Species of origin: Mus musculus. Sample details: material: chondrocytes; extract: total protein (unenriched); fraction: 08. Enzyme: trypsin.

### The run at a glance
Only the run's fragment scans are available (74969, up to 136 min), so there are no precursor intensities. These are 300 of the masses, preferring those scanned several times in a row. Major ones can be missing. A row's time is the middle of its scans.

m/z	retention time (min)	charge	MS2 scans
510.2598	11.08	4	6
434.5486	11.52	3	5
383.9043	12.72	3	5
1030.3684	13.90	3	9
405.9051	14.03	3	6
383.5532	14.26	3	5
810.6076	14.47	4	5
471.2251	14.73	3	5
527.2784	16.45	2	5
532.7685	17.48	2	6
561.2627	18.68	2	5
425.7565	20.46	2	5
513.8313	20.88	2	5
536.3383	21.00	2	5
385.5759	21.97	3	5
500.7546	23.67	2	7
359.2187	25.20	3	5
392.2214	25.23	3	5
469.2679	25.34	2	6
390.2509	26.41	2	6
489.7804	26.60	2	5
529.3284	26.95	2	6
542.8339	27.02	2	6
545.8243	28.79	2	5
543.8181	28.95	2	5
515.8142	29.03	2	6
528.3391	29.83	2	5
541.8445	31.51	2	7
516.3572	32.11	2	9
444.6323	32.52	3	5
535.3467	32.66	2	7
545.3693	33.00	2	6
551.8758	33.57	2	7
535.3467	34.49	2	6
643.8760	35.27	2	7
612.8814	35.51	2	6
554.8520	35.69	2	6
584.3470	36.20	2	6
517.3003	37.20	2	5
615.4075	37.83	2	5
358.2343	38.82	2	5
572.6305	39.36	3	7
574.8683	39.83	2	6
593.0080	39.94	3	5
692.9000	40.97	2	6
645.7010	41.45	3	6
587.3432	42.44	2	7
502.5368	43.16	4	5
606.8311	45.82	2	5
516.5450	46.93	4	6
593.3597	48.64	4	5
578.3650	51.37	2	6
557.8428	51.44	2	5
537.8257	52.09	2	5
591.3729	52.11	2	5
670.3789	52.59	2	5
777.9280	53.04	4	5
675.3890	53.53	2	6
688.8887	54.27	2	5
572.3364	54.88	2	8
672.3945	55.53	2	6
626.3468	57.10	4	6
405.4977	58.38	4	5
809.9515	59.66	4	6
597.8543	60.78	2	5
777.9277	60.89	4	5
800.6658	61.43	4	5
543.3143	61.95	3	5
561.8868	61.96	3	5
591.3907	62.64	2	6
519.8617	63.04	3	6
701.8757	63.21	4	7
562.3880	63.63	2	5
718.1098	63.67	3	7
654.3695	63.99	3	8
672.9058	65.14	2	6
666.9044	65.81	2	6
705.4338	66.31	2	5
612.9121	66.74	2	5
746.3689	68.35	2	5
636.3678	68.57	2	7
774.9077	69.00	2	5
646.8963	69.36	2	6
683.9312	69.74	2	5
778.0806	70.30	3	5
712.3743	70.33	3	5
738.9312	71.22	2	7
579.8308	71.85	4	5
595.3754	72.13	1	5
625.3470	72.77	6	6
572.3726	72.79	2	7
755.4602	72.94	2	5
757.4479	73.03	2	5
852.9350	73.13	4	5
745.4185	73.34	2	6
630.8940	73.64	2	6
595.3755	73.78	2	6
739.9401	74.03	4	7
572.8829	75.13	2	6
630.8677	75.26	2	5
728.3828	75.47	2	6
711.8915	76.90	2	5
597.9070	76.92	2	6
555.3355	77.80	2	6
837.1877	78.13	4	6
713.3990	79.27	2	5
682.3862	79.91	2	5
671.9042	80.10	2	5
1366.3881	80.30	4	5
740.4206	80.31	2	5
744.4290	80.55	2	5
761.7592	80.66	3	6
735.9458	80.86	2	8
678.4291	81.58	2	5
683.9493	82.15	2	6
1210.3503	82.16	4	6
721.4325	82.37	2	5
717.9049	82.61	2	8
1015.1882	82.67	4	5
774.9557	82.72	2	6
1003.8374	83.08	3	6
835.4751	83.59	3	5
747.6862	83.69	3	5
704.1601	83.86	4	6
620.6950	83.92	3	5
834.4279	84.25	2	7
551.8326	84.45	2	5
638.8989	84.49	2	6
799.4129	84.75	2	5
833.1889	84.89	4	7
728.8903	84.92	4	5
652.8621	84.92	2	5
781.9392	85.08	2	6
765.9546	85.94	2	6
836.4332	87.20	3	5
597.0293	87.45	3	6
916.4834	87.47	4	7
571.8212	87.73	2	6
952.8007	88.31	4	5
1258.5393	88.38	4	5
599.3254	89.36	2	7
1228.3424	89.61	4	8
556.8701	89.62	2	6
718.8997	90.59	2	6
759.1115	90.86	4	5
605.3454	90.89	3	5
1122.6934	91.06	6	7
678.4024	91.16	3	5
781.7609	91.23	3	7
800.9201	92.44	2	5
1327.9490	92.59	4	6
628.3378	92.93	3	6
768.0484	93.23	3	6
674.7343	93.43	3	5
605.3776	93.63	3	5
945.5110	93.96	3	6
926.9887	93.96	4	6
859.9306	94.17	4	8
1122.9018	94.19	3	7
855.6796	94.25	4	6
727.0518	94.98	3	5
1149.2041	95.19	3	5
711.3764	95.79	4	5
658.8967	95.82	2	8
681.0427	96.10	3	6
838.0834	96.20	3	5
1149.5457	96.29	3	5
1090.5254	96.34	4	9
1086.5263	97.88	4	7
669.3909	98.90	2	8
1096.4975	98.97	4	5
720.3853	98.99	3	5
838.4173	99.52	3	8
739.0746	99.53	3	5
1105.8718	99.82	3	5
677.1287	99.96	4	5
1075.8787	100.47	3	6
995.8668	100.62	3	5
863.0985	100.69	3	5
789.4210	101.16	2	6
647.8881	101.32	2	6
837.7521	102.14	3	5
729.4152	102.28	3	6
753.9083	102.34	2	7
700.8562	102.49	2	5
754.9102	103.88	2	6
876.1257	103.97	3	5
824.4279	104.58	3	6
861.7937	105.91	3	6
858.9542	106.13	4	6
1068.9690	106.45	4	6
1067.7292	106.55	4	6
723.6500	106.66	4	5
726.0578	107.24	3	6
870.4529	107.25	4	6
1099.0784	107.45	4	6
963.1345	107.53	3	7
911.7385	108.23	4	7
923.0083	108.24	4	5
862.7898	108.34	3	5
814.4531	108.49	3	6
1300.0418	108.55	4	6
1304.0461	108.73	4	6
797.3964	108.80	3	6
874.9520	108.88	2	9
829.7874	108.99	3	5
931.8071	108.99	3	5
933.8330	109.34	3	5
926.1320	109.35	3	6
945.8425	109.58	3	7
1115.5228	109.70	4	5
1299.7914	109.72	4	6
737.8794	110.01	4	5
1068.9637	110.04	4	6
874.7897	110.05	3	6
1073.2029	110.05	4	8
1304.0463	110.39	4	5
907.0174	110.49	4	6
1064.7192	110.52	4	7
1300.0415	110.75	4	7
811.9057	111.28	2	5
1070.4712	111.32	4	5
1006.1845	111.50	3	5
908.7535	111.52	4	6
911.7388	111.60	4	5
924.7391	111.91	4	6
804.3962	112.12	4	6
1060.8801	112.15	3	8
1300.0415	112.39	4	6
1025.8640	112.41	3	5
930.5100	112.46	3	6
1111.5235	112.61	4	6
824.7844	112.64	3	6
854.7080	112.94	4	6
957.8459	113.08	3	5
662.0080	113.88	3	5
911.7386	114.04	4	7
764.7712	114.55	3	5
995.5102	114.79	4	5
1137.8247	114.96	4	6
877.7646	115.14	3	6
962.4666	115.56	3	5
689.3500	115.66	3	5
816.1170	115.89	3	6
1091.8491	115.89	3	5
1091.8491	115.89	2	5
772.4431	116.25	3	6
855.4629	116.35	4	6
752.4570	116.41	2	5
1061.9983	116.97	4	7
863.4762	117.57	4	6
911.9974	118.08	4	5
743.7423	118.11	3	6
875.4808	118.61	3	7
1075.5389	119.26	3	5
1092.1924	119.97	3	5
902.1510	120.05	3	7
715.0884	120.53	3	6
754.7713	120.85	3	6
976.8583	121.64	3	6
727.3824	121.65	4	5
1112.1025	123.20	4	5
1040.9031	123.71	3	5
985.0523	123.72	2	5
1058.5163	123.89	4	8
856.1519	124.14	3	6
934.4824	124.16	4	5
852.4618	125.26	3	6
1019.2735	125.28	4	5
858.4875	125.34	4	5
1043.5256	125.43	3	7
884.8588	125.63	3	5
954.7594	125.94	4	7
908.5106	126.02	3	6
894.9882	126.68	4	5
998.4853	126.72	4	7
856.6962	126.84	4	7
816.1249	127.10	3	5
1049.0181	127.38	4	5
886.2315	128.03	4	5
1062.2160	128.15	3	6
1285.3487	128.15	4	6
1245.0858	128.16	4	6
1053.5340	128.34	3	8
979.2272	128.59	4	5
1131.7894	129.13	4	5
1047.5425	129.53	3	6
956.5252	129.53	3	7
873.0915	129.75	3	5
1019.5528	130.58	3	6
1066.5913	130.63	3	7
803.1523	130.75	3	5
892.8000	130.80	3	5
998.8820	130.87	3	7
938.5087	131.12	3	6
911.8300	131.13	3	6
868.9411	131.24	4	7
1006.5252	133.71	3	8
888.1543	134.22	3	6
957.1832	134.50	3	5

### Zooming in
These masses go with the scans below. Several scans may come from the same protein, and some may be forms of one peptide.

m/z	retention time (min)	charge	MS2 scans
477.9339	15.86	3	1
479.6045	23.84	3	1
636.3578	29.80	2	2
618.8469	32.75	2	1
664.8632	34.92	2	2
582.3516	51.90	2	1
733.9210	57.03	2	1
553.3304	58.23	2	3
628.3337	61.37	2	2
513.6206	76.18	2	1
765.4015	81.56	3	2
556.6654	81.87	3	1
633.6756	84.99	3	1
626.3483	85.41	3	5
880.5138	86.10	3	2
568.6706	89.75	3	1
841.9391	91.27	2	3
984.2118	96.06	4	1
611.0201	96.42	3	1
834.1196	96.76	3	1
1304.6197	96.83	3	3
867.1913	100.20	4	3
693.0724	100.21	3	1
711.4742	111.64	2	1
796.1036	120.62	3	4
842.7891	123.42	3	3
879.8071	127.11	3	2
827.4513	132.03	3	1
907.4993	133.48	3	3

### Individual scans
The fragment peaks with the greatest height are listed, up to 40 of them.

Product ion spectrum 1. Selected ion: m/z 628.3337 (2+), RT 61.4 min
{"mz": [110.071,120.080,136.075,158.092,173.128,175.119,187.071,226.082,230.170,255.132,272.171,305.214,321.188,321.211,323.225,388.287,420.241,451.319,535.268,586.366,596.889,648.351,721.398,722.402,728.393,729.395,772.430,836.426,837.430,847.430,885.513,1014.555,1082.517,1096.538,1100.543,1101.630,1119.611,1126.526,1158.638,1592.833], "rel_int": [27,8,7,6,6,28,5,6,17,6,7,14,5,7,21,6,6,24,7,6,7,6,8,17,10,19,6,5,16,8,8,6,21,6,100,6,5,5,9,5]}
Putative peptide: [+304.2071]-DDLANTFR
Conf.: high
Peak labels:
  175.119 y1
  305.214 whole tag
  721.398 y6
  120.080 immonium F
  535.268 b2
  420.241 b1
  648.351 b3
  158.092 y1-NH3
  836.426 y7

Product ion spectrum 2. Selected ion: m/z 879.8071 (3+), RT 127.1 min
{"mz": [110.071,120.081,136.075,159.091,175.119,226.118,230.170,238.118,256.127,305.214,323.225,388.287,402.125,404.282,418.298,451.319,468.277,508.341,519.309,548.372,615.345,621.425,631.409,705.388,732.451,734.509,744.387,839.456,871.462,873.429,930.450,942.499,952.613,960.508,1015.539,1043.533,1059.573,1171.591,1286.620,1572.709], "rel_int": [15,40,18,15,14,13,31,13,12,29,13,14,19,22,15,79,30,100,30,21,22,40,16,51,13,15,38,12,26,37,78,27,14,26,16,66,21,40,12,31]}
Putative peptide: [+304.2071]-YFEEGLQDGNDIFALLGK[+304.2071]
Conf.: very high
Peak labels:
  508.341 y2
  451.319 y1
  930.450 b5
  1043.533 b6
  1171.591 b7
  120.081 immonium F
  621.425 y3
  744.387 b3
  873.429 b4
  1572.709 b11
  468.277 b1
  305.214 whole tag
  615.345 b2
  402.125 int(DGND)
  136.075 immonium Y
  1015.539 a6
  734.509 y4
  952.613 y6
  1286.620 b8

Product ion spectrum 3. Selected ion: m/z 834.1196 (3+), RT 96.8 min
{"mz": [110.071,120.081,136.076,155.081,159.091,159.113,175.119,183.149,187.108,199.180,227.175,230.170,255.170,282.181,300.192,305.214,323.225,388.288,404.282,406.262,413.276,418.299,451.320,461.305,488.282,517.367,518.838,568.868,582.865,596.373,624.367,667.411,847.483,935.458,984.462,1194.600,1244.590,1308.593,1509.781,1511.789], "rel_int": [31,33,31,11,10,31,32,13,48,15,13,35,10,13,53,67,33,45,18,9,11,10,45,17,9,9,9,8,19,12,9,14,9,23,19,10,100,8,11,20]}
Putative peptide: SVLLLAYK[+304.2071]PM[+15.9949]EGNFEEIAR
Conf.: moderate
Lower-ranked matches: SVLLLAYK[+304.2071]P[+15.9949]MEGNFEEIAR, very low
These differ only in where the modification sits.
Peak labels under the best match:
  1244.590 y11-CH4SO
  305.214 whole tag
  300.192 b3
  187.108 b2
  120.081 immonium F
  175.119 y1
  159.113 a2
  136.076 immonium Y
  935.458 y8
  667.411 int(AYK[+304.2071])
  282.181 b3-H2O
  413.276 b4
  488.282 y4
  1308.593 y11

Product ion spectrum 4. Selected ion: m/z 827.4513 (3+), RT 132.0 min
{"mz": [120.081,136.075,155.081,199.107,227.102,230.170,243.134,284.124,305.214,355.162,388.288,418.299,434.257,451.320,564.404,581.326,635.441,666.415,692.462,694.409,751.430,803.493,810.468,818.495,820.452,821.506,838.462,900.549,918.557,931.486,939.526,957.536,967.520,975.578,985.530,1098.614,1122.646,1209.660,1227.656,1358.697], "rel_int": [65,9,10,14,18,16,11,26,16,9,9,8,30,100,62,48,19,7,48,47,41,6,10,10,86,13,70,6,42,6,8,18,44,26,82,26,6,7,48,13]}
Putative peptide: [+304.2071]-EFIGSFLEMFGPEGALK[+304.2071]
Conf.: very high
Peak labels:
  451.320 y1
  820.452 b5-H2O
  985.530 b6
  838.462 b5
  120.081 immonium F
  564.404 y2
  581.326 b2
  692.462 y4
  1227.656 b8
  694.409 b3
  967.520 b6-H2O
  918.557 y6
  751.430 b4
  434.257 b1
  975.578 y7
  284.124 int(GPE)
  1098.614 b7
  635.441 y3
  957.536 a6
  227.102 int(PE)
  305.214 whole tag
  199.107 int(PE-CO)
  821.506 y5
  1358.697 b9
  243.134 int(LE)
  810.468 a5
  155.081 int(GP)
  355.162 int(PEGA)
  666.415 a3
  803.493 y5-H2O
  900.549 y6-H2O
  1122.646 y8

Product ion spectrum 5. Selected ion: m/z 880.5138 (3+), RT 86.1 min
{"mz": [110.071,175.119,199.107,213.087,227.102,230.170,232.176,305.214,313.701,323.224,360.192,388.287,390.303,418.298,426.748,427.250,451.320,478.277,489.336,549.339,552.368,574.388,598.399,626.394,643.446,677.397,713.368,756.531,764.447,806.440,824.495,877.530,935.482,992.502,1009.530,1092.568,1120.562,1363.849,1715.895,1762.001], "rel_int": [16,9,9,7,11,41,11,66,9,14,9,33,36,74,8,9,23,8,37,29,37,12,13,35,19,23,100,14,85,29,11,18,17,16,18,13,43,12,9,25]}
Putative peptide: [+304.2071]-IMQEEGQPLK[+304.2071]LPDTK[+304.2071]
Conf.: very high
Peak labels:
  764.447 y4
  418.298 b1
  305.214 whole tag
  1120.562 b7
  552.368 y2
  390.303 a1
  806.440 b4
  549.339 b2
  451.320 y1
  677.397 b3
  643.446 int(PLK[+304.2071])
  877.530 y5
  935.482 b5
  992.502 b6
  756.531 int(PLK[+304.2071]L)
  1092.568 a7
  213.087 int(PD)

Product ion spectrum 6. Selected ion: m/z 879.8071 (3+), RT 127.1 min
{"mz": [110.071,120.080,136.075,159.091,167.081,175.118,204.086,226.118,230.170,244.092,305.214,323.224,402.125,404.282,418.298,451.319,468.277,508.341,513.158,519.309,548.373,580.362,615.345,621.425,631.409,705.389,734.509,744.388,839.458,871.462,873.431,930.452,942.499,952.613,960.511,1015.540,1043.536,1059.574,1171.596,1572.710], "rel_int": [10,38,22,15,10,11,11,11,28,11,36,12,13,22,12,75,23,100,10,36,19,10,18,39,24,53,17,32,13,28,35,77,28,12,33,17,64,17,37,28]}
The same precursor as scan 2 and at about the same time. Recurring here: scan 2's b6, b7, b11, y1, y2, y3, y4 and y6.
Putative peptide: [+304.2071]-YFEEGLQDGNDIFALLGK[+304.2071]
Conf.: very high
Peak labels:
  508.341 y2
  930.452 b5
  451.319 y1
  1043.536 b6
  621.425 y3
  120.080 immonium F
  1171.596 b7
  305.214 whole tag
  873.431 b4
  744.388 b3
  1572.710 b11
  468.277 b1
  136.075 immonium Y
  615.345 b2
  734.509 y4
  1015.540 a6
  402.125 int(DGND)
  952.613 y6
  244.092 int(QD)

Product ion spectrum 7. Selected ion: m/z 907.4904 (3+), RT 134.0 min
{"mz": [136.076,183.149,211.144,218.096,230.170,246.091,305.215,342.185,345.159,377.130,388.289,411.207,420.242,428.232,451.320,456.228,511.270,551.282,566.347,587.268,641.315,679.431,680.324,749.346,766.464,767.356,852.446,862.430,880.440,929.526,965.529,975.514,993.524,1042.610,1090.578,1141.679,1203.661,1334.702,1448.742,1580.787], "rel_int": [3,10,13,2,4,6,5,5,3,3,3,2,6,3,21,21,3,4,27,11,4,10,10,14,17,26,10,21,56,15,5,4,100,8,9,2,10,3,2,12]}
Putative peptide: [+304.2071]-DMESLLPLMNMVIYSIDK[+304.2071]
Conf.: very high
Peak labels:
  993.524 b6
  880.440 b5
  566.347 y2
  767.356 b4
  456.228 int(PLMN)
  451.320 y1
  862.430 b5-H2O
  766.464 y4
  929.526 y5
  749.346 b4-H2O
  211.144 int(LP)
  587.268 int(PLMNM)
  679.431 y3
  183.149 int(LP-CO)
  1203.661 b8
  680.324 b3
  852.446 a5
  1090.578 b7
  1042.610 y6
  420.242 b1
  246.091 int(MN)
  342.185 int(PLM)
  965.529 a6
  305.215 whole tag
  975.514 b6-H2O
  551.282 b2
  377.130 int(MNM)
  1334.702 b9
  136.076 immonium Y
  345.159 int(NMV)
  1448.742 b10
  1141.679 y7
  218.096 int(MN-CO)

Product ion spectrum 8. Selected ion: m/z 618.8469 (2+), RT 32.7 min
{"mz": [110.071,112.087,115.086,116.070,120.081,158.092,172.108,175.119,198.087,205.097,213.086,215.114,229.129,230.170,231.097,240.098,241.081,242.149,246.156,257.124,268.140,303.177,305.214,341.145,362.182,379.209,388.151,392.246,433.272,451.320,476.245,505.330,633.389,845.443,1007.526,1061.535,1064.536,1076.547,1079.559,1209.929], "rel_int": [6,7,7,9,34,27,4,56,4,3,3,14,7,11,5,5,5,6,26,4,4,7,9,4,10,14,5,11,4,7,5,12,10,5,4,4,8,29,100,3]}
Putative peptide: [+304.2071]-SLQQTEAR
Conf.: very high
Peak labels:
  175.119 y1
  158.092 y1-NH3
  246.156 y2
  505.330 b2
  392.246 b1
  633.389 b3
  305.214 whole tag
  112.087 immonium R-NH3
  229.129 y2-NH3
  845.443 y7
  476.245 y4

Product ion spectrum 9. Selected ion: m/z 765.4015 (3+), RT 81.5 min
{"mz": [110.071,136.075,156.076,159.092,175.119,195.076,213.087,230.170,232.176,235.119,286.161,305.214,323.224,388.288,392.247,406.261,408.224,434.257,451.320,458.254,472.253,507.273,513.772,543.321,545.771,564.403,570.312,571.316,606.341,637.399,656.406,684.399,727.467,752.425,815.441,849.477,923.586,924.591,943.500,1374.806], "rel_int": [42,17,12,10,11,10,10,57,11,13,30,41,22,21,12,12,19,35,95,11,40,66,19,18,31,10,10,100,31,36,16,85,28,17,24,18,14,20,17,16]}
Putative peptide: [+304.2071]-EHIMQM[+15.9949]LQNPDWK[+304.2071]
Conf.: very high
Peak labels:
  571.316 b2
  451.320 y1
  684.399 b3
  110.071 immonium H
  305.214 whole tag
  472.253 b5++
  637.399 y2
  434.257 b1
  545.771 b6++
  286.161 b2++
  815.441 b4
  408.224 b4++
  849.477 y4
  543.321 a2
  752.425 y3
  943.500 b5
  656.406 a3
  406.261 a1
  159.092 immonium W
  213.087 int(PD)

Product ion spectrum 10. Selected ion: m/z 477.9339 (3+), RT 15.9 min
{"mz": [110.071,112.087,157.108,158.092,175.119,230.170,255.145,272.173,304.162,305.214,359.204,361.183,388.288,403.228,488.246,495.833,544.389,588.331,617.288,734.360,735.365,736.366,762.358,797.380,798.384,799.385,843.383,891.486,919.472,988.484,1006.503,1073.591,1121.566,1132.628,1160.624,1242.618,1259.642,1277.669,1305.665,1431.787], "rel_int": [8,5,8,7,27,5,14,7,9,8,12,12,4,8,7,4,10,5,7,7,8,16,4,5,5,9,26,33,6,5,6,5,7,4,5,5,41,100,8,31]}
Putative peptide: RK[+304.2071]PEEESPR
Conf.: very high
Peak labels:
  1431.787 precursor
  175.119 y1
  843.383 y7
  255.145 y2-NH3
  359.204 y3
  305.214 whole tag
  157.108 y1-H2O
  617.288 y5
  272.173 y2
  158.092 y1-NH3
  488.246 y4
  1073.591 b6
  1160.624 b7
  112.087 immonium R-NH3
  1132.628 a7

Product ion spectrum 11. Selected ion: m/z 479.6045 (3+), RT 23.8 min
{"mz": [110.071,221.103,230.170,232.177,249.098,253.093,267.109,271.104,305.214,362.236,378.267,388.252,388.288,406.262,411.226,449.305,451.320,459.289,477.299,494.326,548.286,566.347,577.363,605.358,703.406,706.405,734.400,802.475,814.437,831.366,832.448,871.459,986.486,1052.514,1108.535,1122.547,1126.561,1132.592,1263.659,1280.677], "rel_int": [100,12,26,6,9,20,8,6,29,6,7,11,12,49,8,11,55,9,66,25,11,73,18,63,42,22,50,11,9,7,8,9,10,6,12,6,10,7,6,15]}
Putative peptide: [+304.2071]-TAQEHDK[+304.2071]
Conf.: very high
Peak labels:
  110.071 immonium H
  566.347 y2
  477.299 b2
  605.358 b3
  451.320 y1
  734.400 b4
  406.262 b1
  703.406 y3
  305.214 whole tag
  706.405 a4
  253.093 int(HD)
  577.363 a3
  449.305 a2
  986.486 b6
  459.289 b2-H2O
  249.098 int(EH-H2O)
  814.437 y4-H2O
  871.459 b5
  267.109 int(EH)
  832.448 y4
  378.267 a1

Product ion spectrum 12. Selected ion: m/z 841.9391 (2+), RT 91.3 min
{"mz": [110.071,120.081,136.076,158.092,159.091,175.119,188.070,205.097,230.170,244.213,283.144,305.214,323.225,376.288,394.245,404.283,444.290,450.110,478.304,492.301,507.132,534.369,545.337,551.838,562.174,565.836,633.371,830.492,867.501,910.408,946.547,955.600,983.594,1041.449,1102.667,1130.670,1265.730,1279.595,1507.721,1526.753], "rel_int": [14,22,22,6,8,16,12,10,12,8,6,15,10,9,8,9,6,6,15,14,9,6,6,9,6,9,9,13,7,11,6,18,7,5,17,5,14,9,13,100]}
Putative peptide: [+304.2071]-VC[+57.0215]C[+57.0215]EGMLIQLR
Conf.: very high
Peak labels:
  175.119 y1
  305.214 whole tag
  830.492 y7
  910.408 b5
  376.288 a1
  404.283 b1
  1279.595 y10
  158.092 y1-NH3
  1041.449 b6

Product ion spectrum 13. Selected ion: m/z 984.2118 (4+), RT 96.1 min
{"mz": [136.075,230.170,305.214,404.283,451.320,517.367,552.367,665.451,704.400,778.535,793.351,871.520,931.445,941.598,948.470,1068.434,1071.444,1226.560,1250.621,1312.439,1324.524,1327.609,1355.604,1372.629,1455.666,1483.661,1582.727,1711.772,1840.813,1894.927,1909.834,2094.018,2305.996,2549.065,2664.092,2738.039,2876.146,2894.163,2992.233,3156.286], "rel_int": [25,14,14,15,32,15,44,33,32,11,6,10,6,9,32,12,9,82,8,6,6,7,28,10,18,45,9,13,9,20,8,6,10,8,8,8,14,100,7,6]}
Putative peptide: [+304.2071]-RQDEDYDEQVEESLQDEDDNDVYILTK[+304.2071], carrying a sodium ion in place of a proton (+21.982 Da) at an undetermined site
Conf.: high
Peak labels:
  2894.163 b21
  1226.560 b7
  1483.661 b9
  552.367 y2
  665.451 y3
  451.320 y1
  704.400 b3
  948.470 b5
  1355.604 b8
  136.075 immonium Y
  1455.666 a9
  2876.146 b21-H2O
  305.214 whole tag
  1711.772 b11
  778.535 y4
  1582.727 b10
  1840.813 b12
  941.598 y5
  1909.834 b13-H2O
  1327.609 a8
  931.445 b5-NH3
  3156.286 b23
  2094.018 y15

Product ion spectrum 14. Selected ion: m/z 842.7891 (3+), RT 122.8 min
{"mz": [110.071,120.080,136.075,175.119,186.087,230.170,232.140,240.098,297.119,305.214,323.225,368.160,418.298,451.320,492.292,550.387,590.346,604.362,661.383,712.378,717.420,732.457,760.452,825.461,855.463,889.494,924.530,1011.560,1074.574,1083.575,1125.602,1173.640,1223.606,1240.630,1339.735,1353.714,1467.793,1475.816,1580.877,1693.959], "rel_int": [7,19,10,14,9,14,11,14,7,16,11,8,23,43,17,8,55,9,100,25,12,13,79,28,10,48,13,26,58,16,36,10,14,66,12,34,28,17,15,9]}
Putative peptide: [+304.2071]-LGDAVEQGVIN[+0.9840]NSVLGYFIGR
Conf.: very high
Peak labels:
  661.383 b4
  760.452 b5
  1240.630 y11
  1074.574 b8
  590.346 b3
  889.494 b6
  1125.602 y10
  1353.714 y12
  825.461 y7
  1011.560 y9
  712.378 y6
  418.298 b1
  120.080 immonium F
  492.292 y4
  305.214 whole tag
  1223.606 y11-NH3
  175.119 y1
  924.530 y8
  732.457 a5
  232.140 y2
  136.075 immonium Y
  1173.640 b9
  186.087 int(QG)
  368.160 int(GYF)

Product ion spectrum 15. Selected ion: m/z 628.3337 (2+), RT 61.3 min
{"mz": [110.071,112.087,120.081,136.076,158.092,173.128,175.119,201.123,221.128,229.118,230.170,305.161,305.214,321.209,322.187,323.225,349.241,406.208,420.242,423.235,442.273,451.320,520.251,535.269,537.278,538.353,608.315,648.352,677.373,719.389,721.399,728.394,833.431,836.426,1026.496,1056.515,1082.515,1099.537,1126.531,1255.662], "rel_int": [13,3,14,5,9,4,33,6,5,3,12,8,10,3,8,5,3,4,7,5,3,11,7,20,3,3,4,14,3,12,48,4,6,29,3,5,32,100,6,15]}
Same precursor as scan 1 and at about the same time. Recurring here: scan 1's b1, b2, b3, y1, y6 and y7.
Putative peptide: [+304.2071]-DDLANTFR
Conf.: very high
Peak labels:
  721.399 y6
  175.119 y1
  836.426 y7
  535.269 b2
  1255.662 precursor
  120.081 immonium F
  648.352 b3
  719.389 b4
  305.214 whole tag
  158.092 y1-NH3
  322.187 y2
  305.161 y2-NH3
  520.251 y4-NH3
  420.242 b1
  833.431 b5
  201.123 int(DL-CO)
  423.235 y3
  608.315 y5
  406.208 y3-NH3
  112.087 immonium R-NH3
  229.118 int(DL)
  537.278 y4

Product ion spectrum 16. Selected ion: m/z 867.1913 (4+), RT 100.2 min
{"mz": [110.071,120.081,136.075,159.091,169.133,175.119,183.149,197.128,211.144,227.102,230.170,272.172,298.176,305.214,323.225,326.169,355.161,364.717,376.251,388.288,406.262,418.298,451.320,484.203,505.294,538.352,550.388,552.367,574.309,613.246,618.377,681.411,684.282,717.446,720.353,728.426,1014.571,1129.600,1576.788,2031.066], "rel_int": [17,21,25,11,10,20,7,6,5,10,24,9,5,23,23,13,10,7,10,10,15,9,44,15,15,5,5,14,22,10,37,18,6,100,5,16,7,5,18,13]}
Putative peptide: [+304.2071]-AELVPEQEEAMLPVEESEAAGDGVETK[+304.2071]
Conf.: high
Peak labels:
  717.446 b4
  451.320 y1
  618.377 b3
  305.214 whole tag
  681.411 y3
  484.203 int(PEQE)
  505.294 b2
  552.367 y2
  326.169 int(VPE)
  613.246 int(PEQEE)
  355.161 int(PEQ)
  376.251 b1
  684.282 int(PEQEEA)

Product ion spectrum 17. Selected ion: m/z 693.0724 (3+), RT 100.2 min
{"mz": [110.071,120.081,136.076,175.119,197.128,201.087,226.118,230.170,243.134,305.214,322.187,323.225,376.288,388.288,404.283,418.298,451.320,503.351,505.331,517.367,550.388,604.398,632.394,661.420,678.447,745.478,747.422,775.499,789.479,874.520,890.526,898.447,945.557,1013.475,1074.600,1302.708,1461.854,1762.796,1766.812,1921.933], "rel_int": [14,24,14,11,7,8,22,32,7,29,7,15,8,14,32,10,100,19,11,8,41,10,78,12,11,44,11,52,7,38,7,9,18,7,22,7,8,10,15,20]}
Putative peptide: [+304.2071]-VVEIEAEIDPQVK[+304.2071]
Conf.: very high
Peak labels:
  451.320 y1
  632.394 b3
  775.499 y4
  745.478 b4
  550.388 y2
  874.520 b5
  404.283 b1
  305.214 whole tag
  1074.600 b7
  226.118 int(PQ)
  503.351 b2
  945.557 b6
  661.420 y3-NH3
  678.447 y3
  604.398 a3
  376.288 a1
  201.087 int(EA)
  890.526 y5
  243.134 int(EI)
  1302.708 b9

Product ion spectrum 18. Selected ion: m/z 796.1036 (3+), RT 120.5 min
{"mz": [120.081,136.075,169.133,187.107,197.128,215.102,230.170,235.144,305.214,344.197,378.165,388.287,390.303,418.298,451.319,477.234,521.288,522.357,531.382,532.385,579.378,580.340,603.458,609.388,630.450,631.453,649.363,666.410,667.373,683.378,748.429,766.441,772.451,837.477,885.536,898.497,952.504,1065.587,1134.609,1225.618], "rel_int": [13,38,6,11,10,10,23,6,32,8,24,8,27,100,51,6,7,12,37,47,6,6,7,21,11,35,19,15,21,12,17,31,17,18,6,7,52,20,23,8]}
Putative peptide: [+304.2071]-FQSVADLC[+57.0215]LYLYSAK[+304.2071]
Conf.: very high
Peak labels:
  952.504 b6
  451.319 y1
  136.075 immonium Y
  305.214 whole tag
  766.441 b4
  667.373 b3
  609.388 y3
  1065.587 b7
  649.363 b3-H2O
  837.477 b5
  748.429 b4-H2O
  772.451 y4
  120.081 immonium F
  522.357 y2
  187.107 int(SV)
  1225.618 b8
  580.340 b2
  885.536 y5

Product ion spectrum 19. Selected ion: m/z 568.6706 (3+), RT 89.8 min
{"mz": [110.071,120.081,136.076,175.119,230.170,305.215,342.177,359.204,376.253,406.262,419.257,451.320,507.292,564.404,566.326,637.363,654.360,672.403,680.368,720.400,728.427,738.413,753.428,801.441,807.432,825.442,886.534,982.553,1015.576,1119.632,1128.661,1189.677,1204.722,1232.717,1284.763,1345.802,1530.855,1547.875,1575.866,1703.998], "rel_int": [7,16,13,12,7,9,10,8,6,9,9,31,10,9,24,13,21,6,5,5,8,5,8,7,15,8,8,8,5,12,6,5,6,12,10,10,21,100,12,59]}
Putative peptide: [+304.2071]-DRIEITSLLPSR
Conf.: very high
Peak labels:
  1703.998 precursor
  1232.717 b8
  175.119 y1
  1119.632 b7
  342.177 y3-NH3
  1284.763 y11
  1345.802 b9
  305.215 whole tag
  886.534 y8
  359.204 y3
  801.441 b4-NH3
  1128.661 y10
  1204.722 a8
  672.403 y6
  1015.576 y9

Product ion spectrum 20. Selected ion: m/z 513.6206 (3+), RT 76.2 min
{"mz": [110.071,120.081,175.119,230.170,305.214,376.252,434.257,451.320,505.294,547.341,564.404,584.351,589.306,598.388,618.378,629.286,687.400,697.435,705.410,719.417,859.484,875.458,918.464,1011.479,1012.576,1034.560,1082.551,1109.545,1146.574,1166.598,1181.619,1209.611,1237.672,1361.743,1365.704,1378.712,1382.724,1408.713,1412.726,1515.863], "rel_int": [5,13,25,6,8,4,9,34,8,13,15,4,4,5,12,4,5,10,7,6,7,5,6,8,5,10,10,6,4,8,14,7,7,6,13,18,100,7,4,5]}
Putative peptide: [+304.2071]-AEVSELPNVVR with a sodium ion in place of a proton (+21.982 Da) (unlocalised)
Conf.: high
Peak labels:
  175.119 y1
  1034.560 y9
  697.435 y6
  1166.598 b8
  505.294 b2
  305.214 whole tag
  918.464 y8-NH3
  376.252 b1
  584.351 y5
  1146.574 y10-NH3

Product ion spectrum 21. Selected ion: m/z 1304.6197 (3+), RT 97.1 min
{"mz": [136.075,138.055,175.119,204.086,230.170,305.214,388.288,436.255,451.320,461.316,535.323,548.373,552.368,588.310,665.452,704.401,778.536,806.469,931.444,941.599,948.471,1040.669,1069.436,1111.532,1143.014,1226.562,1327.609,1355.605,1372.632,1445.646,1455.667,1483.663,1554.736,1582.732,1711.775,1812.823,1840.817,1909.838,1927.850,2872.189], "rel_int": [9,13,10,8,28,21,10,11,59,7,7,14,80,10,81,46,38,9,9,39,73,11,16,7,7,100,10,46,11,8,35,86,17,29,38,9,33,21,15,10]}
Compared with scan 13, the neutral mass is about 21.98 Da lighter. Recurring here: that scan's b10, b11, b12, y1, y2, y3, y4 and y5. Moved by the same mass: that scan's b21 to 2872.189.
Putative peptide: [+304.2071]-RQDEDYDEQVEESLQDEDDNDVYILTK[+304.2071]
Conf.: very high
Peak labels:
  1226.562 b7
  1483.663 b9
  665.452 y3
  552.368 y2
  948.471 b5
  451.320 y1
  1355.605 b8
  704.401 b3
  941.599 y5
  1711.775 b11
  778.536 y4
  1455.667 a9
  1840.817 b12
  1582.732 b10
  305.214 whole tag
  1909.838 b13-H2O
  1554.736 a10
  1927.850 b13
  1040.669 y6
  2872.189 b21
  1327.609 a8
  1812.823 a12
  136.075 immonium Y
  931.444 b5-NH3
  461.316 b1
  1111.532 b6

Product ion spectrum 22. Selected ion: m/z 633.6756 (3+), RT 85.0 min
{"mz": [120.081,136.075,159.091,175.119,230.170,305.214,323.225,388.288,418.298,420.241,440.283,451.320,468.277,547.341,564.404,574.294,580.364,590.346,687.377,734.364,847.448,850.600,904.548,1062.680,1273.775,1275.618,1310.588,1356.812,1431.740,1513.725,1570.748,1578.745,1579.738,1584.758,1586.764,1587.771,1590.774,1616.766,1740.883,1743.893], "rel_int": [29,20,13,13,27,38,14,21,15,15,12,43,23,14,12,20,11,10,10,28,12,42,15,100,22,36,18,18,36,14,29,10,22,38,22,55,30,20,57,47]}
Putative peptide: [+304.2071]-EQRSRGDGEEK[+304.2071]
Conf.: very low
Peak labels:
  451.320 y1
  305.214 whole tag
  580.364 y2

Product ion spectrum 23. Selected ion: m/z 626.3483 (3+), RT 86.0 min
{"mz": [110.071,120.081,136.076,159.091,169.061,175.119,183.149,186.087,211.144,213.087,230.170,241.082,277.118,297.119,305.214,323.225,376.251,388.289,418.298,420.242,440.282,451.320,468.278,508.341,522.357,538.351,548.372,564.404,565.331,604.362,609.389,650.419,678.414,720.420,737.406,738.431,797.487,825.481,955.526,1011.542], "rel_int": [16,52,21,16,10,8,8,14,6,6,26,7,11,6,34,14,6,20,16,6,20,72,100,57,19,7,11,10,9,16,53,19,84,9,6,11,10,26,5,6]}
Putative peptide: [+304.2071]-YPLFEGQETGK[+304.2071]
Conf.: very high
Peak labels:
  468.278 b1
  678.414 b3
  451.320 y1
  508.341 y2
  609.389 y3
  120.081 immonium F
  305.214 whole tag
  825.481 b4
  136.076 immonium Y
  440.282 a1
  650.419 a3
  186.087 int(GQ)
  277.118 int(FE)
  738.431 y4
  797.487 a4
  565.331 b2
  720.420 y4-H2O
  183.149 int(PL-CO)
  211.144 int(PL)
  1011.542 b6

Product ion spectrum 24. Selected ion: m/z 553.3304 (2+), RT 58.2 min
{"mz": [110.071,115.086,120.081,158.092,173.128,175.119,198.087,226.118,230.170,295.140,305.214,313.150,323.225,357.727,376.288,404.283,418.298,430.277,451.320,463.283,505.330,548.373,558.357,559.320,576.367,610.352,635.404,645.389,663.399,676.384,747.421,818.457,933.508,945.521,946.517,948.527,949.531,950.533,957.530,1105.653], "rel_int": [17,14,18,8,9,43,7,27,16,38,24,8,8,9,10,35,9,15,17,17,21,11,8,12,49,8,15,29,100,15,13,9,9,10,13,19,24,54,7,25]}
Putative peptide: [+304.2071]-LEEAALR
Conf.: very high
Peak labels:
  175.119 y1
  1105.653 precursor
  305.214 whole tag
  430.277 y4
  676.384 b3
  747.421 b4
  559.320 y5
  418.298 b1
  818.457 b5
  158.092 y1-NH3

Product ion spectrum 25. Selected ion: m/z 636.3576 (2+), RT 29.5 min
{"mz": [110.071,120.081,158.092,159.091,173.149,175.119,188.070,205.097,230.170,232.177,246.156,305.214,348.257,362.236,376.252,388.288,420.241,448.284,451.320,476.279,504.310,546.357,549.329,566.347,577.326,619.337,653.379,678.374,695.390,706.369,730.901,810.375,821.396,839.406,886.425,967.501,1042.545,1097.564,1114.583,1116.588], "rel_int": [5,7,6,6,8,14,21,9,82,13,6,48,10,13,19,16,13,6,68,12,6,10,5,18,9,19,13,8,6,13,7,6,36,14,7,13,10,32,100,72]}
Putative peptide: [+304.2071]-GADASDK[+304.2071]
Conf.: high
Peak labels:
  451.320 y1
  305.214 whole tag
  821.396 b6
  619.337 b4
  566.347 y2
  706.369 b5
  362.236 b1
  653.379 y3
  678.374 a5

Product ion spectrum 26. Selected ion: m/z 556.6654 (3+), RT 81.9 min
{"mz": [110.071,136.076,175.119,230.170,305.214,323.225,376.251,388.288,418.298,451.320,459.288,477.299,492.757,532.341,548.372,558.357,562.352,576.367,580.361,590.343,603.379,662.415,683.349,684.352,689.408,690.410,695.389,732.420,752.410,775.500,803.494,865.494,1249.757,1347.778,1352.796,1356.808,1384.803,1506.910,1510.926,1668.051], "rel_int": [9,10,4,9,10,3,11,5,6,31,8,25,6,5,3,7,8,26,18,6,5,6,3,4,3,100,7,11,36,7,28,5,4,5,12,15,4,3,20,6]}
Putative peptide: [+304.2071]-ATVNLLGDEK[+304.2071]
Conf.: very high
Peak labels:
  690.410 b4
  752.410 y4
  451.320 y1
  803.494 b5
  576.367 b3
  477.299 b2
  580.361 y2
  376.251 b1
  305.214 whole tag
  562.352 y2-H2O
  459.288 b2-H2O
  695.389 y3
  558.357 b3-H2O
  775.500 a5
  662.415 a4
  865.494 y5
  548.372 a3

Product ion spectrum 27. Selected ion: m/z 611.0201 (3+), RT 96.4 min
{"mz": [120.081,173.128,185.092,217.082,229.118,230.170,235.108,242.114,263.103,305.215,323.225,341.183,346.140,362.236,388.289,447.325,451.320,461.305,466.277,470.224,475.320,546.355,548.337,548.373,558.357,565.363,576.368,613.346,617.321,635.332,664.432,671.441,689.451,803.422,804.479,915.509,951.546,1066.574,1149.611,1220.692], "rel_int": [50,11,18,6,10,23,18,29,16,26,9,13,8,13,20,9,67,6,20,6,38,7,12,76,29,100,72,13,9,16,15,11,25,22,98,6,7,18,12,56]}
Putative peptide: [+304.2071]-GITIDFDTVNK[+304.2071]
Conf.: very high
Peak labels:
  565.363 y2
  804.479 b5
  548.373 a3
  576.368 b3
  451.320 y1
  120.081 immonium F
  475.320 b2
  558.357 b3-H2O
  305.215 whole tag
  689.451 b4
  1066.574 b7
  235.108 int(DF-CO)
  263.103 int(DF)
  664.432 y3
  362.236 b1
  548.337 y2-NH3
  1149.611 b8-H2O
  671.441 b4-H2O
  229.118 int(ID)
  447.325 a2
  951.546 b6
  217.082 int(DT)

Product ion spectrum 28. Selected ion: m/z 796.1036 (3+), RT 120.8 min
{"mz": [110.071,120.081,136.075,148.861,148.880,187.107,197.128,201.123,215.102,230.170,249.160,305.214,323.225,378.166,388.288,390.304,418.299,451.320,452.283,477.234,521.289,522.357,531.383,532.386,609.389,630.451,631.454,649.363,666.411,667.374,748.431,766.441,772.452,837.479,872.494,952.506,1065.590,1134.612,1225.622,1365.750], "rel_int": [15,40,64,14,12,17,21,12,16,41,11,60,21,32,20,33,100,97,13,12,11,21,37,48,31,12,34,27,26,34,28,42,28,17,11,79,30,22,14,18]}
The same precursor as scan 18 and at about the same time. Recurring here: that scan's b5, b6, b7, b8, y1, y2, y3 and y4.
Putative peptide: [+304.2071]-FQSVADLC[+57.0215]LYLYSAK[+304.2071]
Conf.: very high
Peak labels:
  451.320 y1
  952.506 b6
  136.075 immonium Y
  305.214 whole tag
  766.441 b4
  120.081 immonium F
  667.374 b3
  609.389 y3
  1065.590 b7
  772.452 y4
  748.431 b4-H2O
  649.363 b3-H2O
  522.357 y2
  187.107 int(SV)
  837.479 b5
  1225.622 b8
  452.283 b1

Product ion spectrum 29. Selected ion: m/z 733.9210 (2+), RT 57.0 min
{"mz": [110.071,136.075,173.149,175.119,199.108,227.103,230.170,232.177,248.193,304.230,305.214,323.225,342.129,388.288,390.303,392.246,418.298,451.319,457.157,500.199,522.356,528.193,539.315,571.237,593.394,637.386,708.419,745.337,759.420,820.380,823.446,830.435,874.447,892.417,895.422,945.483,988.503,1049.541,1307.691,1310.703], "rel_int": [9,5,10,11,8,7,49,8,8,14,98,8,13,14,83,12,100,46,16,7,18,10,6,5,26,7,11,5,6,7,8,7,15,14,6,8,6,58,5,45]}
Putative peptide: [+304.2071]-LPEDDAAK[+304.2071]
Conf.: very high
Peak labels:
  418.298 b1
  305.214 whole tag
  390.303 a1
  1049.541 y7
  451.319 y1
  593.394 y3
  522.356 y2
  457.157 int(PEDD)
  874.447 b5
  342.129 int(PED)
  708.419 y4
  528.193 int(PEDDA)
  823.446 y5
  945.483 b6
  199.108 int(PE-CO)
  227.103 int(PE)
  759.420 b4

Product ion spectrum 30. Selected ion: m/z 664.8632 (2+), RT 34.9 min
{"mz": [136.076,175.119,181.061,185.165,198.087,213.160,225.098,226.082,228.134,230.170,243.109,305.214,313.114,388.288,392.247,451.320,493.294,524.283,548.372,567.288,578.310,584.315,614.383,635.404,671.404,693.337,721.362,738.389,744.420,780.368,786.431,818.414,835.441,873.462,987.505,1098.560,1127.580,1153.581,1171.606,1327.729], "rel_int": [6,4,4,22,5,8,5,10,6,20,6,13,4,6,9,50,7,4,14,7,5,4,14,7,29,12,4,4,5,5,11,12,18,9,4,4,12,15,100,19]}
Putative peptide: [+304.2071]-STPPGPPNTR via the M+1 peak
Conf.: moderate
Peak labels:
  1327.729 precursor
  835.441 y8
  305.214 whole tag
  818.414 y8-NH3
  392.247 b1
  567.288 y5-NH3
  493.294 b2
  744.420 b5
  721.362 y7-NH3
  175.119 y1
  584.315 y5
  738.389 y7

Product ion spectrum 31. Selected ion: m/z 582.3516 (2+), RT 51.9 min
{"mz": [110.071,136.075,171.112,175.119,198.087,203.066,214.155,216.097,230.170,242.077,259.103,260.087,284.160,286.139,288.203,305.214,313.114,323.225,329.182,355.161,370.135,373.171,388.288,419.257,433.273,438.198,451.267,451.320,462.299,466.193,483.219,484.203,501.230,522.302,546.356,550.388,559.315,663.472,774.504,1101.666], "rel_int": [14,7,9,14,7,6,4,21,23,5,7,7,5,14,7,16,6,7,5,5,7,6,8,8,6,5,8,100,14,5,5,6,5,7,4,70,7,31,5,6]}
Putative peptide: LGDSQLVK[+304.2071]
Conf.: very high
Peak labels:
  451.320 y1
  550.388 y2
  663.472 y3
  216.097 int(SQ)
  305.214 whole tag
  286.139 b3
  171.112 b2
  198.087 int(SQ-H2O)
  260.087 int(GDS)
  373.171 b4
  203.066 int(DS)
  484.203 b5-NH3
  774.504 y4-NH3
  355.161 b4-H2O
  501.230 b5
  329.182 int(SQL)
  242.077 int(GDS-H2O)
  483.219 b5-H2O

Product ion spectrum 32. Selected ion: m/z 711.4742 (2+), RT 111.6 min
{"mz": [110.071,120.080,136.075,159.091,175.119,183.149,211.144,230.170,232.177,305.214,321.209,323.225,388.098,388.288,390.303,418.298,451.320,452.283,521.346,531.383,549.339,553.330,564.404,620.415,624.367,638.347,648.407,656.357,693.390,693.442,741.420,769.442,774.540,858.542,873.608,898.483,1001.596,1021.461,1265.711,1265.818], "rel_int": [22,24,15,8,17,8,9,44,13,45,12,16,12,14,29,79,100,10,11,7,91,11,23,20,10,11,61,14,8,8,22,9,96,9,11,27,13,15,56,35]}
Putative peptide: [+304.2071]-LMVPLLK[+304.2071]
Conf.: very high
Peak labels:
  451.320 y1
  774.540 y4
  549.339 b2
  418.298 b1
  648.407 b3
  305.214 whole tag
  390.303 a1
  564.404 y2
  620.415 a3
  873.608 y5
  521.346 a2
  858.542 b5
  211.144 int(PL)
  183.149 int(PL-CO)

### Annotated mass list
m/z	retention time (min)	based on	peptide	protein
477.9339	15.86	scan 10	RK[+304.2071]PEEESPR	Nasp
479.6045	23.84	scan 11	[+304.2071]-TAQEHDK[+304.2071]	Vta1
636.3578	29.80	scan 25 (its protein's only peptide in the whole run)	[+304.2071]-GADASDK[+304.2071]	Lamc2 (rests on one peptide)
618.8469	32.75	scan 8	[+304.2071]-SLQQTEAR	Cenpe
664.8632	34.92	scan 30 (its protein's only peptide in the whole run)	[+304.2071]-STPPGPPNTR via the M+1 peak (uncertain)	Zc3h4, if the peptide is right (rests on one peptide)
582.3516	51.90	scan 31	LGDSQLVK[+304.2071]	Ddb1
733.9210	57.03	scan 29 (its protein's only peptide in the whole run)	[+304.2071]-LPEDDAAK[+304.2071]	Galnt5 (rests on one peptide)
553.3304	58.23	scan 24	[+304.2071]-LEEAALR	Ccdc47
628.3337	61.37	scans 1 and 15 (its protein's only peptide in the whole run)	[+304.2071]-DDLANTFR	Atraid (rests on one peptide)
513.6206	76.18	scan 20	[+304.2071]-AEVSELPNVVR, carrying a sodium ion in place of a proton (+21.982 Da) at an undetermined site	Gars1
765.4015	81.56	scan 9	[+304.2071]-EHIMQM[+15.9949]LQNPDWK[+304.2071]	Ipo5
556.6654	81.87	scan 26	[+304.2071]-ATVNLLGDEK[+304.2071]	Reep5
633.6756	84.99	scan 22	[+304.2071]-EQRSRGDGEEK[+304.2071] (only a guess)	-
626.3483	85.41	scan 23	[+304.2071]-YPLFEGQETGK[+304.2071]	Gars1
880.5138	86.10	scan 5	[+304.2071]-IMQEEGQPLK[+304.2071]LPDTK[+304.2071]	Ccdc47
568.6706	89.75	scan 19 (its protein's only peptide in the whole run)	[+304.2071]-DRIEITSLLPSR	Nup43 (rests on one peptide)
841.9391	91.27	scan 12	[+304.2071]-VC[+57.0215]C[+57.0215]EGMLIQLR	Ccdc47
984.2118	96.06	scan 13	[+304.2071]-RQDEDYDEQVEESLQDEDDNDVYILTK[+304.2071] with a sodium ion in place of a proton (+21.982 Da); the site is not settled	Ipo5
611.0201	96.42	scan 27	[+304.2071]-GITIDFDTVNK[+304.2071]	Gars1
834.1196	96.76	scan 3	SVLLLAYK[+304.2071]PM[+15.9949]EGNFEEIAR (site uncertain)	Ddb1
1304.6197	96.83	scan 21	[+304.2071]-RQDEDYDEQVEESLQDEDDNDVYILTK[+304.2071]	Ipo5
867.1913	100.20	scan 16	[+304.2071]-AELVPEQEEAMLPVEESEAAGDGVETK[+304.2071]	Nasp
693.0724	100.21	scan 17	[+304.2071]-VVEIEAEIDPQVK[+304.2071]	Nasp
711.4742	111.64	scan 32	[+304.2071]-LMVPLLK[+304.2071]	Ipo5
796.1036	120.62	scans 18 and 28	[+304.2071]-FQSVADLC[+57.0215]LYLYSAK[+304.2071]	Gars1
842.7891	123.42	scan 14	[+304.2071]-LGDAVEQGVIN[+0.9840]NSVLGYFIGR	Gars1
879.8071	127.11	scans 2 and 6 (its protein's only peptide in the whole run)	[+304.2071]-YFEEGLQDGNDIFALLGK[+304.2071]	Ttc21b (rests on one peptide)
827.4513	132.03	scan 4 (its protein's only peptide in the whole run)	[+304.2071]-EFIGSFLEMFGPEGALK[+304.2071]	Pcyt1a (rests on one peptide)
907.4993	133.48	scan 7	[+304.2071]-DMESLLPLMNMVIYSIDK[+304.2071]	Ccdc47

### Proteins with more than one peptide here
- Scans 3 and 31: 2 peptides of DNA damage-binding protein 1 (Ddb1, Q3U1J4). These scans cover residues 328-335 and 929-947 of its 1140 residues.
- Scans 5, 7, 12 and 24: 4 peptides of PAT complex subunit CCDC47 (Ccdc47, Q9D024). These scans cover residues 213-223, 342-356, 375-392 and 456-462 of its 483 residues.
- Scans 9, 13, 21 and 32: 3 peptides of Importin-5 (Ipo5, Q8BKC5). These scans cover residues 361-373, 706-712 and 815-841 of its 1097 residues.
- Scans 10, 16 and 17: 3 peptides of Nuclear autoantigenic sperm protein (Nasp, Q99MD9). These scans cover residues 291-303, 402-428 and 706-714 of its 773 residues.
- Scans 14, 18, 20, 23, 27 and 28: 5 peptides of Glycine--tRNA ligase (Gars1, Q9CZD3). These scans cover residues 355-369, 382-402, 659-669, 687-697 and 713-723 of its 729 residues.